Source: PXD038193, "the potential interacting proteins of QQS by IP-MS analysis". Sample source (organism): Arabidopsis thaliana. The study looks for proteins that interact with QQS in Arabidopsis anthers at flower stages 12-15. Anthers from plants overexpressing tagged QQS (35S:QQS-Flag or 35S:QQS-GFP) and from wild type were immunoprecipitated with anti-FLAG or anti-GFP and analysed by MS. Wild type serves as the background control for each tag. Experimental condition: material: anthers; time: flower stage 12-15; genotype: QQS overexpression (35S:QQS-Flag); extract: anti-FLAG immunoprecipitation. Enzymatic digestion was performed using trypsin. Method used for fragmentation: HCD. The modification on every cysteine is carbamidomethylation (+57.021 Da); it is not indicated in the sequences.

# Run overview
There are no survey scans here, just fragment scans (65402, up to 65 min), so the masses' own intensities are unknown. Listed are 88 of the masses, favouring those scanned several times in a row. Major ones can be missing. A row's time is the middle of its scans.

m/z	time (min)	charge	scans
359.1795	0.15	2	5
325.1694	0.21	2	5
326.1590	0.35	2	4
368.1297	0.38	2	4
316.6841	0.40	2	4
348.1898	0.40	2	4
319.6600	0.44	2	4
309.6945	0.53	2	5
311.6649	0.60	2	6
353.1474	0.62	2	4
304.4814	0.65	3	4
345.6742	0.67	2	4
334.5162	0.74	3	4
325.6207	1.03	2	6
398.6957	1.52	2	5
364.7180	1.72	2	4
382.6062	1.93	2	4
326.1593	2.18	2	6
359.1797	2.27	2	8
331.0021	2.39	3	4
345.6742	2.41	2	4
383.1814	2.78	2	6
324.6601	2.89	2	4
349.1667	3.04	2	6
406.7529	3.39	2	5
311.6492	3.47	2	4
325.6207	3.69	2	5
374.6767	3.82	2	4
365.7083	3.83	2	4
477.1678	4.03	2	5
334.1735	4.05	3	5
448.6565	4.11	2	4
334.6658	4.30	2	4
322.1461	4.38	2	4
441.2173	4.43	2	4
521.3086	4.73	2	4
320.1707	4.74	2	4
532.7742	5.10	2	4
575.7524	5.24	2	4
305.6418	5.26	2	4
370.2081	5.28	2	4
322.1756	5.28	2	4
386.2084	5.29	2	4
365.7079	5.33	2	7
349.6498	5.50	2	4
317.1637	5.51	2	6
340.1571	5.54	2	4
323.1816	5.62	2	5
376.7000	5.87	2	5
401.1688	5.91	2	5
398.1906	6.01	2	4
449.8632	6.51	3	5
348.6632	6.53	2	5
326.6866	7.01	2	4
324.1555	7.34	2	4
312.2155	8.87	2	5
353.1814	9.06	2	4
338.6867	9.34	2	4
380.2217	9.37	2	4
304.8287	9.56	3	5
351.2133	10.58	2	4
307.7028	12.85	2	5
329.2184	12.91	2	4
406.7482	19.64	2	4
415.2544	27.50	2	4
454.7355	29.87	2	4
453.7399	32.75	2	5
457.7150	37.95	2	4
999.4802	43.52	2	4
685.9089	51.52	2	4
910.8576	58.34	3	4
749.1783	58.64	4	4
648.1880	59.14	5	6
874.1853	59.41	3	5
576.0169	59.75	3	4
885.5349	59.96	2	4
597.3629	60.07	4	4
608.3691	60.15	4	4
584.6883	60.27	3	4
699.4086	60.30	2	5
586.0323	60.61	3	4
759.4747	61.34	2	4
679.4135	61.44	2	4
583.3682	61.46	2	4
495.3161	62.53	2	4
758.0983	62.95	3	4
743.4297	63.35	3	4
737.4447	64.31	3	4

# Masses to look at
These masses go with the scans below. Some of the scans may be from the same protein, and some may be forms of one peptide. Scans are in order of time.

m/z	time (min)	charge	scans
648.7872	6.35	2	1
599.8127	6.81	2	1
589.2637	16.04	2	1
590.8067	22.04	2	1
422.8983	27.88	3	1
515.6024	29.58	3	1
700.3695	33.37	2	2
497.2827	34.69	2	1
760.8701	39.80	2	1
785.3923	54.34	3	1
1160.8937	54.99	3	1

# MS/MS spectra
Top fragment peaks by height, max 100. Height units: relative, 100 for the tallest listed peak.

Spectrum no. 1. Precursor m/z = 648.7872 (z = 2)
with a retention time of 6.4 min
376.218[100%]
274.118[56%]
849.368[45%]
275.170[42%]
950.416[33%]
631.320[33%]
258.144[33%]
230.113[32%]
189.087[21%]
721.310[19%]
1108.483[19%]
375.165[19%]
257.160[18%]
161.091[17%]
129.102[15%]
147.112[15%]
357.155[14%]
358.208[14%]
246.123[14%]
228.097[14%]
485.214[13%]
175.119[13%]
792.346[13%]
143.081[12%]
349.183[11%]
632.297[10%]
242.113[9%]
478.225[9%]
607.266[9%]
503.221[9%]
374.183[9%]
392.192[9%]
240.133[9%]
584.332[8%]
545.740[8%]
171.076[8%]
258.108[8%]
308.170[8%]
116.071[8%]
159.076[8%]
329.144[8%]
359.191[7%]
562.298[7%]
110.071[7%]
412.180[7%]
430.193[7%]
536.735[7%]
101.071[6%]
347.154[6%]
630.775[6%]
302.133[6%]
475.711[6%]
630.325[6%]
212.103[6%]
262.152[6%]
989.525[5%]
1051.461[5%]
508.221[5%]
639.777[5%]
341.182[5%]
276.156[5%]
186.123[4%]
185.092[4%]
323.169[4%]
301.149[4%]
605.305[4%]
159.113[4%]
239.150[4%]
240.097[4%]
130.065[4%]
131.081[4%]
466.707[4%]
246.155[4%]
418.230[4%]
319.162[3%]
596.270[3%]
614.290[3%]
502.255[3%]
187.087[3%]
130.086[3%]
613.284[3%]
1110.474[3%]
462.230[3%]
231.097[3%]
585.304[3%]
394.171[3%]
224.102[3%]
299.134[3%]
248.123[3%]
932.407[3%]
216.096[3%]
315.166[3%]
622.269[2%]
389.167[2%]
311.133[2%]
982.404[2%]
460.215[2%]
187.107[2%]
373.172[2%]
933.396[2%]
Peaks accounted for:
a2: 161.091
b2-18: 171.076
y1: 175.119
b2: 189.087
internal-TGA-18: 212.103
b3-18: 228.097
internal-TGA: 230.113
y2: 262.152
a4: 319.162
b4-18: 329.144
b4: 347.154
y3: 349.183
b5-18: 430.193
y4-18: 460.215
y9-18^2: 466.707
y9^2: 475.711
y4: 478.225
y11-18^2: 545.740
y5: 607.266
precursor-18^2: 639.777
y6: 721.310
y7: 792.346
y8: 849.368
y9-18: 932.407
y9-17: 933.396
y9: 950.416
y10: 1051.461
y11: 1108.483
Interpretation: STGTTGANEESSR
Probability correct: 99%
Protein: Kinesin-like protein KIN-13B (KIN13B, Q940Y8)

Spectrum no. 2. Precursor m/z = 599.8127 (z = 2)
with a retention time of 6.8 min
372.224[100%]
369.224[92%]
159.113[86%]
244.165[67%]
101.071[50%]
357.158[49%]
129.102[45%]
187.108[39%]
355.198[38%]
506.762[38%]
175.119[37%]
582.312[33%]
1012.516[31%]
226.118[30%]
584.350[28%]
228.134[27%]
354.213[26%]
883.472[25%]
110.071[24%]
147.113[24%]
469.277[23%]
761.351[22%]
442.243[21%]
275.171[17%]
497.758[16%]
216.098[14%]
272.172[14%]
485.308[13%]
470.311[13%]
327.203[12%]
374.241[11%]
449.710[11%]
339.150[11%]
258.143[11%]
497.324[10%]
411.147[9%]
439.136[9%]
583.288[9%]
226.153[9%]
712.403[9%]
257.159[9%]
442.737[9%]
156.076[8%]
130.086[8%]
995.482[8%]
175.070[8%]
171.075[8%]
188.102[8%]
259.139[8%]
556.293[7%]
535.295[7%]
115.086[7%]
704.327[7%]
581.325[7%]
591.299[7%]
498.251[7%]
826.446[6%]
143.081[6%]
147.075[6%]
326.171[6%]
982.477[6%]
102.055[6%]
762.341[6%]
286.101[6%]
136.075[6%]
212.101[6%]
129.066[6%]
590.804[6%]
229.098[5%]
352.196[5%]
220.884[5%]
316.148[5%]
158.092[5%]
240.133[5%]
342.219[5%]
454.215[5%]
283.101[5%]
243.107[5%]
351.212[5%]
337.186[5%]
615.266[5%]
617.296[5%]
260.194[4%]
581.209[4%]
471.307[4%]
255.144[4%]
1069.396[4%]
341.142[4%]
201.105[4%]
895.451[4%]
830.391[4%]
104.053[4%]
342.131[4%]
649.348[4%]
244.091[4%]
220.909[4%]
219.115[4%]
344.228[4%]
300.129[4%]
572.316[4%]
Peaks accounted for:
immonium Q: 101.071
immonium E: 102.055
y1-17: 158.092
a2: 159.113
y1: 175.119
b2: 187.108
y2-17: 255.144
y2: 272.172
internal-GNQ: 300.129
b3: 316.148
y3-18: 351.212
y3-17: 352.196
y3: 369.224
y8^2: 442.243
y4: 497.324
y9-18^2: 497.758
y9-17^2: 498.251
y9^2: 506.762
y10^2: 556.293
y5: 584.350
precursor-18^2: 590.804
precursor-17^2: 591.299
b6: 615.266
y6: 712.403
y7: 826.446
b8: 830.391
y8: 883.472
y9-17: 995.482
y9: 1012.516
Interpretation: SVEGNQSKPPR
Probability correct: 99%
Protein: Kinesin-like protein KIN-13B (KIN13B, Q940Y8)

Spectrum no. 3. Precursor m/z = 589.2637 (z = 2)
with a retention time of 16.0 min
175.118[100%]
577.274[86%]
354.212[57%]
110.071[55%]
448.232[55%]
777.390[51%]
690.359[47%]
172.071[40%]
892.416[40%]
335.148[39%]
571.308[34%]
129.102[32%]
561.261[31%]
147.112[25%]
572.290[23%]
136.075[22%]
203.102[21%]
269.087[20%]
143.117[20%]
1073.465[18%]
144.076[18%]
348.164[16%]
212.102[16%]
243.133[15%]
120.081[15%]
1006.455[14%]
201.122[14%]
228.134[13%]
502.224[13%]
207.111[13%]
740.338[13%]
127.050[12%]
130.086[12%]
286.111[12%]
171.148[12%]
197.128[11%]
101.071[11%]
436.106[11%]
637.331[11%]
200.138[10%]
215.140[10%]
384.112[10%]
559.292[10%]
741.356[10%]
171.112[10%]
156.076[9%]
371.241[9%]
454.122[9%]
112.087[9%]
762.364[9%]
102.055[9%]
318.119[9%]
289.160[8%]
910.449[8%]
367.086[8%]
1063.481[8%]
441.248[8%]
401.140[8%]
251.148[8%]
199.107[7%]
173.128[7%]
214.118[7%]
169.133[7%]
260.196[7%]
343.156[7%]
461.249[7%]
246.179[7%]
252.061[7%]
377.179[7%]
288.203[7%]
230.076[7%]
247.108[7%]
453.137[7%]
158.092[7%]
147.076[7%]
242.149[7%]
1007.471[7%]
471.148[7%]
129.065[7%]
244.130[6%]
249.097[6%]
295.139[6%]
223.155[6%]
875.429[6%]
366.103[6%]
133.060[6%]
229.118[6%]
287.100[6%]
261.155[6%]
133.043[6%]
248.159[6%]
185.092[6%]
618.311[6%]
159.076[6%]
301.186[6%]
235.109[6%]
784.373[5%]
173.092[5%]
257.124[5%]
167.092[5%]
Peaks accounted for:
immonium E: 102.055
immonium R-17: 112.087
immonium C(cam): 133.043
a2: 144.076
y1-17: 158.092
b2: 172.071
y1: 175.118
b3-17: 269.087
b3: 286.111
internal-GND: 287.100
y2-17: 318.119
y2: 335.148
b4-17: 384.112
b4: 401.140
y3: 448.232
b5-17: 471.148
y4: 577.274
y5: 690.359
y6: 777.390
y7: 892.416
y8: 1006.455
y9: 1063.481
Interpretation: NGNDSLEICR
Probability correct: 90%
Protein: hypothetical protein (AT9943_LOCUS7852, A0A7G2EEC1)

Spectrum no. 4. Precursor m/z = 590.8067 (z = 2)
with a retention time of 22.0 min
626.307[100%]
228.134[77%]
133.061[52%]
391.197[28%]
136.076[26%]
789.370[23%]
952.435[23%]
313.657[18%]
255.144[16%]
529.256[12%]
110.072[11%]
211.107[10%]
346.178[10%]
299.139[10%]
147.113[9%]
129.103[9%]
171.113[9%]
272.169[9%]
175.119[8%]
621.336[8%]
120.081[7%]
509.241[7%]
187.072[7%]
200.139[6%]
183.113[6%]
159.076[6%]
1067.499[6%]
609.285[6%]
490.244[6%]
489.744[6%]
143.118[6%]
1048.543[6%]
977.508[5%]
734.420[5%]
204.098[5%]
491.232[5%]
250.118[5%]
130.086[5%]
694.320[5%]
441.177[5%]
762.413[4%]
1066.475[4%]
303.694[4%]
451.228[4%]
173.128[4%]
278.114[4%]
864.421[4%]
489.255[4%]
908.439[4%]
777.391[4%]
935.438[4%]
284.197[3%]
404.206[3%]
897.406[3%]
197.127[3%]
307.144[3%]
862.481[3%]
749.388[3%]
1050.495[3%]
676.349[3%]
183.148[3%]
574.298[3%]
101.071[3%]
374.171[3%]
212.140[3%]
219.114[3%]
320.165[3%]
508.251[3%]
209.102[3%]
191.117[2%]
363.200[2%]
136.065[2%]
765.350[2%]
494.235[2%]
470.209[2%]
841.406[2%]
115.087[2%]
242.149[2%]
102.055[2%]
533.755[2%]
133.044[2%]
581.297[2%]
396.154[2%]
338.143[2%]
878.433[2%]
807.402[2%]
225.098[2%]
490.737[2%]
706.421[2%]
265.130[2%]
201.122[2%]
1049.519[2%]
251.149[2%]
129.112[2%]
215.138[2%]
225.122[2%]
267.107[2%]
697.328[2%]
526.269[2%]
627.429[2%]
Peaks accounted for:
immonium Q: 101.071
immonium E: 102.055
immonium H: 110.072
y1: 133.061
a2: 143.118
b2: 171.113
y2-17: 187.072
y2: 204.098
b3: 284.197
b9^2: 489.255
b6: 621.336
y6: 697.328
a7: 706.421
b7: 734.420
b8: 862.481
y8: 897.406
b9: 977.508
b10: 1048.543
Interpretation: LGLAEHIQDAN
Probability correct: 90%
Protein: hypothetical protein (AT9943_LOCUS7852, A0A7G2EEC1)

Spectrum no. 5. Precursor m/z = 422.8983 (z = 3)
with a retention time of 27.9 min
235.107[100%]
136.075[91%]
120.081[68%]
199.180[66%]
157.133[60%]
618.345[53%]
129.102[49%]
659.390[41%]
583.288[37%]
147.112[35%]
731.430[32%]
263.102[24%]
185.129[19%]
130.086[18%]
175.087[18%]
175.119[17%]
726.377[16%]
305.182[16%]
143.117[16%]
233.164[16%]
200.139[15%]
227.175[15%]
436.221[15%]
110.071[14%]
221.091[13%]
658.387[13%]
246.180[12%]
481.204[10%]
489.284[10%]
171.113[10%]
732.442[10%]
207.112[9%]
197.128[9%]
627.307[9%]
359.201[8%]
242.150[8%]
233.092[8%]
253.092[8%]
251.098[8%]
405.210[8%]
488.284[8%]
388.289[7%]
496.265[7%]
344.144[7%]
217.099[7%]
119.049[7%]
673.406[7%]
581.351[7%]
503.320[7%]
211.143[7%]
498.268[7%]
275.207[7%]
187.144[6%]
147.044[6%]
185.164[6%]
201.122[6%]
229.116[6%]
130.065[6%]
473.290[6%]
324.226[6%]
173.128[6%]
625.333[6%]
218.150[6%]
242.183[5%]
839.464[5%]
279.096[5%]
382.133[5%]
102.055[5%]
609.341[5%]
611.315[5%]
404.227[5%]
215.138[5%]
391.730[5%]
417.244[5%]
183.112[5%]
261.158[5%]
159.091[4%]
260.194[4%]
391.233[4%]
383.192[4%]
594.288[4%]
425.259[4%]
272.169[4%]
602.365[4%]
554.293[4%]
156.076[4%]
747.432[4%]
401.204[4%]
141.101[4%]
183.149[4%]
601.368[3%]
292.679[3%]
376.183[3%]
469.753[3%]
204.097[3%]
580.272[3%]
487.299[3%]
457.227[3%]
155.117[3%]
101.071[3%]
Peaks accounted for:
immonium E: 102.055
immonium H: 110.071
y1: 175.119
a2: 200.139
y5^2: 305.182
y3: 359.201
y8^2: 469.753
y4: 496.265
y5: 609.341
Interpretation: NLTSEILHPSR
Probability correct: 65%
Runners-up: NITSEILHPSR 20%
Protein: hypothetical protein (AT9943_LOCUS4640, A0A7G2E431)

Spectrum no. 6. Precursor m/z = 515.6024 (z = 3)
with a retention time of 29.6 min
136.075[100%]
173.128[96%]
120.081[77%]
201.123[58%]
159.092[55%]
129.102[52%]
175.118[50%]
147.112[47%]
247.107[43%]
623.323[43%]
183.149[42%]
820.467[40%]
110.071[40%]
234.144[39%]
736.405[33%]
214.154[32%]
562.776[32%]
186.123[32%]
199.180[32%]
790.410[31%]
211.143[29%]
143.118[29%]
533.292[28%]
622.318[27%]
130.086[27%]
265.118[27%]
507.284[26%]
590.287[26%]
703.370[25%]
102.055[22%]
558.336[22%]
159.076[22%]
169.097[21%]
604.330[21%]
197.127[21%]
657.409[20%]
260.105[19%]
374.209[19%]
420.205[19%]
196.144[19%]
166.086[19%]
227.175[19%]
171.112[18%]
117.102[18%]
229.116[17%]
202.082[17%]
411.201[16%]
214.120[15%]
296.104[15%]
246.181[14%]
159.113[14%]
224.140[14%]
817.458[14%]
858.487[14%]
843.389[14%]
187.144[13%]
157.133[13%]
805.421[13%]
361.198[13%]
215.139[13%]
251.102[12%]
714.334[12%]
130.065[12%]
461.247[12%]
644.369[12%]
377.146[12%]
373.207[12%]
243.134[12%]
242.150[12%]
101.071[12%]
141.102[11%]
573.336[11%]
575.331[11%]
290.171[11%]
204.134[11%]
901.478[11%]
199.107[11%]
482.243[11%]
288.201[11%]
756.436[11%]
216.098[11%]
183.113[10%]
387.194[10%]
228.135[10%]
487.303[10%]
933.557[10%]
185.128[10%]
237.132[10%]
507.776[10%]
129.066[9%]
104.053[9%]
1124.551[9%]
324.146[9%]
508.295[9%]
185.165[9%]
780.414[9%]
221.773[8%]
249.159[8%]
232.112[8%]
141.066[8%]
Peaks accounted for:
immonium Q: 101.071
immonium E: 102.055
a2: 173.128
y1: 175.118
b2-18: 183.113
b2: 201.123
y3: 374.209
y11^3: 411.201
y4: 461.247
y5: 590.287
y6: 703.370
y8: 901.478
Interpretation: SLLDTNPTIESQAR
Probability correct: 90%
Protein: Coatomer subunit alpha-2 (At2g21390, Q9SJT9)

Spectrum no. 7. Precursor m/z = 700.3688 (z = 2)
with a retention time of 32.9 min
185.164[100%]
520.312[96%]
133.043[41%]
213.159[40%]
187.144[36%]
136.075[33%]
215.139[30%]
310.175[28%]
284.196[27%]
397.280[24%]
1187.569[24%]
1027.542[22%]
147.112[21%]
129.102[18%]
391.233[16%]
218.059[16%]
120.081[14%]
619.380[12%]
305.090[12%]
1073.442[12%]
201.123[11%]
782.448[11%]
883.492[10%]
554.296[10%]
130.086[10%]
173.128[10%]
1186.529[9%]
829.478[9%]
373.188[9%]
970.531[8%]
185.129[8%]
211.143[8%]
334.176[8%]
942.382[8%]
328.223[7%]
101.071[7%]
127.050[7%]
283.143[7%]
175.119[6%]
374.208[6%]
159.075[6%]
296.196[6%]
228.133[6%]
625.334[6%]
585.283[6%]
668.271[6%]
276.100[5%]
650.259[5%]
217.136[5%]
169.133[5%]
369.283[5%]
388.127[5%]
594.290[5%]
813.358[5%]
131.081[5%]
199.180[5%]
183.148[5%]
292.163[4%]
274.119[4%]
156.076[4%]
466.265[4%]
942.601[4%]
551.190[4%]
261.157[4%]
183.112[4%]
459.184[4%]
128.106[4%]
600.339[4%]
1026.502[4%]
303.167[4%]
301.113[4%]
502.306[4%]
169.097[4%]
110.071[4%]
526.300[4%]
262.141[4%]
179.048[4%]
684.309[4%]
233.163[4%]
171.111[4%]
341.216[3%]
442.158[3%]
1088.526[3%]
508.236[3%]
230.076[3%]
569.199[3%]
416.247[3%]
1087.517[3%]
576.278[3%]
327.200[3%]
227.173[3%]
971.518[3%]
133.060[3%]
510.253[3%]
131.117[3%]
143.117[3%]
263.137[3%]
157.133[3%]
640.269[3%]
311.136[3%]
Peaks accounted for:
y1-18: 129.102
y1-17: 130.086
immonium C(cam): 133.043
immonium Y: 136.075
y1: 147.112
internal-PI-28: 183.148
a2: 185.164
internal-PI: 211.143
b2: 213.159
internal-CG: 218.059
internal-YV: 263.137
internal-IC: 274.119
y2-18: 292.163
internal-CGS: 305.090
y2: 310.175
b3: 373.188
internal-PIY: 374.208
y4: 520.312
y10-18^2: 585.283
y10^2: 594.290
y5: 619.380
y6: 782.448
y7: 883.492
y8: 970.531
y9: 1027.542
y10: 1187.569
Interpretation: VICGSTYVPIYK
Probability correct: 99%
Protein: Coatomer subunit alpha-2 (At2g21390, Q9SJT9)

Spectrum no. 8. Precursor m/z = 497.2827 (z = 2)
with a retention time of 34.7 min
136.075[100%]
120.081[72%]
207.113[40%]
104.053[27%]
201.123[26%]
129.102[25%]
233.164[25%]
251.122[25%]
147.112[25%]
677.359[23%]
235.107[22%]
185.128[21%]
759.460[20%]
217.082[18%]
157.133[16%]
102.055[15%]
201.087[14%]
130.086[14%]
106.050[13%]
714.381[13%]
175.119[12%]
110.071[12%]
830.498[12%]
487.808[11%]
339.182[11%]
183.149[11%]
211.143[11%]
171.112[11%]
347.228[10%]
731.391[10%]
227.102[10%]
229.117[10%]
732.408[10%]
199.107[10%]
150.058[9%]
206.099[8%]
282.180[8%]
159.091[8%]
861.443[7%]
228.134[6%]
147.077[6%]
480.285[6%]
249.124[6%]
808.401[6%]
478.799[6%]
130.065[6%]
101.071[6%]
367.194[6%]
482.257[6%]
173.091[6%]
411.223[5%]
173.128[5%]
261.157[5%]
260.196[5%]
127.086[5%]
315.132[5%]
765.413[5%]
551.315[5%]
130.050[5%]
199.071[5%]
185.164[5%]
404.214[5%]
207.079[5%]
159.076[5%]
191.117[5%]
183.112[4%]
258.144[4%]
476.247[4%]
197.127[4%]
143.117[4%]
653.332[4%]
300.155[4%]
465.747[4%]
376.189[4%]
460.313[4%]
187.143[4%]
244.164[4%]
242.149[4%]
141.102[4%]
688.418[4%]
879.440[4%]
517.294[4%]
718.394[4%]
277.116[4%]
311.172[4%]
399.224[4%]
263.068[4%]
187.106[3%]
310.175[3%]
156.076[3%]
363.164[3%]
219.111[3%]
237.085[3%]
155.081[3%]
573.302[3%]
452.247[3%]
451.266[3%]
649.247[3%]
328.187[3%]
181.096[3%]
Peaks accounted for:
y1-18: 129.102
y1-17: 130.086
immonium Y: 136.075
y1: 147.112
a2: 207.113
b2: 235.107
y2: 260.196
internal-ADI: 300.155
y3: 347.228
y4: 460.313
y6: 688.418
y7: 759.460
y8: 830.498
Interpretation: YAADILSIK
Probability correct: 99%
Protein: Serine racemase (SR, Q2PGG3)

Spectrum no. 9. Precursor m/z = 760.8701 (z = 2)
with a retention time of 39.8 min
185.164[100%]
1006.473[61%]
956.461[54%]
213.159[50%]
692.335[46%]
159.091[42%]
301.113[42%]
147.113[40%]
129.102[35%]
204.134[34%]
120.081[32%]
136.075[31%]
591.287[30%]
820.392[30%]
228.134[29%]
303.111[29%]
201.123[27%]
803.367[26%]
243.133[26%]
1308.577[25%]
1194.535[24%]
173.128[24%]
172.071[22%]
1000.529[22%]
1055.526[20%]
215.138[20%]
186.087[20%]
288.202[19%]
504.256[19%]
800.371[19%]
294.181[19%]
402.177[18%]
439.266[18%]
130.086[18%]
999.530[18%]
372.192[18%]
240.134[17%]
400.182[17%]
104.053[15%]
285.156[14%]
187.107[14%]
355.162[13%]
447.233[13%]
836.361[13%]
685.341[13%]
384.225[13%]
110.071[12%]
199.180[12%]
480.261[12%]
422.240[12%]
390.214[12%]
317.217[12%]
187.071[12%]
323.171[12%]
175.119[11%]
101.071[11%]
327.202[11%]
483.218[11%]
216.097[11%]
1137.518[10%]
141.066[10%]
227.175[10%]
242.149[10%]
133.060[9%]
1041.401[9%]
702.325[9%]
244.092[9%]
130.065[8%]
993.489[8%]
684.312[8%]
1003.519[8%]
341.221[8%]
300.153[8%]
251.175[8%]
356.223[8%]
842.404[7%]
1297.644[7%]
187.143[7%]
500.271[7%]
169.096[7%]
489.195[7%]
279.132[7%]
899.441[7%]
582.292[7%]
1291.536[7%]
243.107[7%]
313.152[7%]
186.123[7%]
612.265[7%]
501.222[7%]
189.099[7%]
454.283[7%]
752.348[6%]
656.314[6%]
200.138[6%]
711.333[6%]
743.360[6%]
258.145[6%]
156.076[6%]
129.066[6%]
Peaks accounted for:
immonium Q: 101.071
immonium M: 104.053
y1-18: 129.102
y1-17: 130.086
y1: 147.113
immonium W: 159.091
a2: 185.164
y2-18: 186.123
y2-17: 187.107
y2: 204.134
b2: 213.159
internal-LNG: 285.156
internal-NGM: 303.111
b3: 327.202
b4: 384.225
y3: 390.214
y4: 447.233
y5: 504.256
y6: 591.287
b6-17: 684.312
y7: 692.335
y13-18^2: 702.325
y13^2: 711.333
precursor-17^2: 752.348
y8-17: 803.367
y8: 820.392
y9: 1006.473
y10: 1137.518
y11: 1194.535
y12: 1308.577
Interpretation: VLNGMWQTSGGWGK
Probability correct: 99%
Protein: hypothetical protein (AT9943_LOCUS7852, A0A7G2EEC1)
Probable second peptide in the scan: GGADVTVASVENQVGVDACHGIK [z=3] - b3 186.087, b4 301.113, y3 317.217, b5 400.182, y6 685.341, y7 800.371, y8 899.441, y9 956.461, y10 1055.526

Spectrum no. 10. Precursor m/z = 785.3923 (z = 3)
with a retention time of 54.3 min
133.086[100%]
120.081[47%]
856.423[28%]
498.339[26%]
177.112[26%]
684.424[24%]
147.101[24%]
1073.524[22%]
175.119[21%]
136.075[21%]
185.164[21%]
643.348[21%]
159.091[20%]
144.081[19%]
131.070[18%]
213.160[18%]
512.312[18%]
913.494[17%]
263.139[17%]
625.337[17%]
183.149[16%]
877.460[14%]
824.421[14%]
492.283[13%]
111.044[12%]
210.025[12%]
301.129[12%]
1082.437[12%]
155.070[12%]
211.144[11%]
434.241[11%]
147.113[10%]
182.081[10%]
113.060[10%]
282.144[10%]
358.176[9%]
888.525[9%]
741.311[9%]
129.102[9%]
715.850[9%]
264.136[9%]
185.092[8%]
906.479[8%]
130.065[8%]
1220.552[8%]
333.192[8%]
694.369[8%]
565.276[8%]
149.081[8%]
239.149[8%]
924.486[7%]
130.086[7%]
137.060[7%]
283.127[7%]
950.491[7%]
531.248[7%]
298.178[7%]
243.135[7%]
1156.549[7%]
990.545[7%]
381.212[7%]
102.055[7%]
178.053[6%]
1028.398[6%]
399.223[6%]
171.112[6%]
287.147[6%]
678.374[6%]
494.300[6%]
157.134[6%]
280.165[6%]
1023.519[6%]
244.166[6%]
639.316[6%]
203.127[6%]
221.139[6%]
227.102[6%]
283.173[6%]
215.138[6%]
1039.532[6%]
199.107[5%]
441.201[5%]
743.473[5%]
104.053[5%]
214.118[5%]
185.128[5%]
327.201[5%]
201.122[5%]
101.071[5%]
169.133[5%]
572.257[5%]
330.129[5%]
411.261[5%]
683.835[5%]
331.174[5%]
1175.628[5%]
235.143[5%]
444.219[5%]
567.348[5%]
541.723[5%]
Peaks accounted for:
immonium M: 104.053
immonium W: 159.091
a2: 171.112
y1: 175.119
b2: 199.107
internal-PPS-18: 264.136
internal-PSL-18: 280.165
internal-PPS: 282.144
internal-PSL: 298.178
b4-18: 381.212
b4: 399.223
internal-PSLL: 411.261
internal-PPSPI: 492.283
b5-18: 494.300
y4: 498.339
b5: 512.312
b6-18: 625.337
internal-PPSPIM(ox): 639.316
b6: 643.348
y5: 684.424
y12^2: 715.850
y15-64^2: 824.421
y15^2: 856.423
b9-18: 906.479
y8: 913.494
b9: 924.486
y9: 1073.524
y10: 1220.552
Interpretation: TPSLLMPPSPIM(ox)CGGDWPLLR
Probability correct: 99%
Protein: Coatomer subunit alpha-2 (At2g21390, Q9SJT9)
Probable second peptide in the scan: YHPEVDPDEVNALAQLMTWK [z=3] - y1 147.113, b2 301.129, y2 333.192, y3 434.241, y7 877.460, y8 990.545, b9 1082.437, y10 1175.628

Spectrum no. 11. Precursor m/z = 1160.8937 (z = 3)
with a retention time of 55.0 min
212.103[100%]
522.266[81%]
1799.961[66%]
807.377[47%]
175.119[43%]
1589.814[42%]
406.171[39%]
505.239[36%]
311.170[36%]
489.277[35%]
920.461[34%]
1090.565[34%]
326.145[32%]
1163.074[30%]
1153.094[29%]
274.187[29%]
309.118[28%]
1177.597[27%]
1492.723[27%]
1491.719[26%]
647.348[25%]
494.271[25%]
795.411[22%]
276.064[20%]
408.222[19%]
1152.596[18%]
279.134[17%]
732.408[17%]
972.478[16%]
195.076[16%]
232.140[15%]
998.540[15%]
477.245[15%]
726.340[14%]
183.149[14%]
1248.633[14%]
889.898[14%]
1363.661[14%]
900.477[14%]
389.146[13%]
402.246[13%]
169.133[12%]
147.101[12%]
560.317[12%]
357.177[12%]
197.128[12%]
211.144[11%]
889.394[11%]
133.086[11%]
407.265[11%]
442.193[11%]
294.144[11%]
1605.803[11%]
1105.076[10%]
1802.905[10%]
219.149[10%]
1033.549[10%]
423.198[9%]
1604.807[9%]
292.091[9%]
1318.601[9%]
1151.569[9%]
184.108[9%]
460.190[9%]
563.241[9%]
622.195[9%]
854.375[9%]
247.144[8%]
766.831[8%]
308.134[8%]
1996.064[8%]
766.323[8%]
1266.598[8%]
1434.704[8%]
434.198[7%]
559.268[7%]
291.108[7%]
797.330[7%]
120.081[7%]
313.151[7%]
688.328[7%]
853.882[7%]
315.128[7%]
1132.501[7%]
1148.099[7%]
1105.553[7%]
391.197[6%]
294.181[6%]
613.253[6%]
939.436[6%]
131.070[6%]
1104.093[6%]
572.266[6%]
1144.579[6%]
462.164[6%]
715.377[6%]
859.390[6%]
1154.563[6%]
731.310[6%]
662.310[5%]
Peaks accounted for:
immonium F: 120.081
y1: 175.119
a2: 219.149
b2: 247.144
y2: 274.187
internal-PSQ: 313.151
internal-QEG: 315.128
internal-IGAD: 357.177
internal-CDL: 389.146
y3: 402.246
internal-PSQE: 442.193
internal-SVCD: 462.164
y4: 489.277
y5: 560.317
internal-PSQEGN: 613.253
y6: 647.348
b6: 688.328
y7: 807.377
b8: 859.390
y8: 920.461
b9: 972.478
y9: 1033.549
y10: 1090.565
b10: 1132.501
y11: 1177.597
y12: 1248.633
b12: 1318.601
y13: 1363.661
y14: 1434.704
y15: 1491.719
y15 iso1: 1492.723
y16: 1604.807
y16 iso1: 1605.803
Interpretation: FVPSQEGNICSVCDLAVIGADASGLLCSASQVR
Probability correct: 99%
Protein: Coatomer subunit alpha-2 (At2g21390, Q9SJT9)
Probable second peptide in the scan: NPNPVPIPLIDVNYLVESDGR [z=2] - b2 212.103, y2 232.140, b3 326.145, b4 423.198, y4 434.198, b5 522.266, y5 563.241, y6 662.310, b7 732.408, y10 1151.569, y11 1266.598, y14 1589.814, y16 1799.961, y18 1996.064

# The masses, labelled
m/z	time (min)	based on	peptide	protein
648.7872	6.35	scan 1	STGTTGANEESSR	KIN13B
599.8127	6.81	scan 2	SVEGNQSKPPR	KIN13B
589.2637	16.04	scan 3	NGNDSLEICR	hypothetical protein (A0A7G2EEC1)
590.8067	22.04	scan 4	LGLAEHIQDAN	hypothetical protein (A0A7G2EEC1)
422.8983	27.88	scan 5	NLTSEILHPSR (I or L uncertain)	hypothetical protein (A0A7G2E431)
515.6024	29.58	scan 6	SLLDTNPTIESQAR	At2g21390
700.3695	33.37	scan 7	VICGSTYVPIYK	At2g21390
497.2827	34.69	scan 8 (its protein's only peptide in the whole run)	YAADILSIK	SR (rests on one peptide)
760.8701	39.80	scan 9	VLNGMWQTSGGWGK	hypothetical protein (A0A7G2EEC1)
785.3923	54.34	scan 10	TPSLLMPPSPIM(ox)CGGDWPLLR	At2g21390
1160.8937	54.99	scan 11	FVPSQEGNICSVCDLAVIGADASGLLCSASQVR	At2g21390

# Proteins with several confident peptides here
- Scans 1 and 2: 2 peptides of Kinesin-like protein KIN-13B (KIN13B, Q940Y8). These scans cover residues 354-366 and 378-388 of its 684 residues.
- Scans 3, 4 and 9: 3 peptides of hypothetical protein (AT9943_LOCUS7852, A0A7G2EEC1). These scans cover residues 51-74 and 335-345 of its 2252 residues.
- Scans 6, 7, 10 and 11: 4 peptides of Coatomer subunit alpha-2 (At2g21390, Q9SJT9). These scans cover residues 792-812, 1120-1133, 1161-1172 and 1186-1218 of its 1218 residues.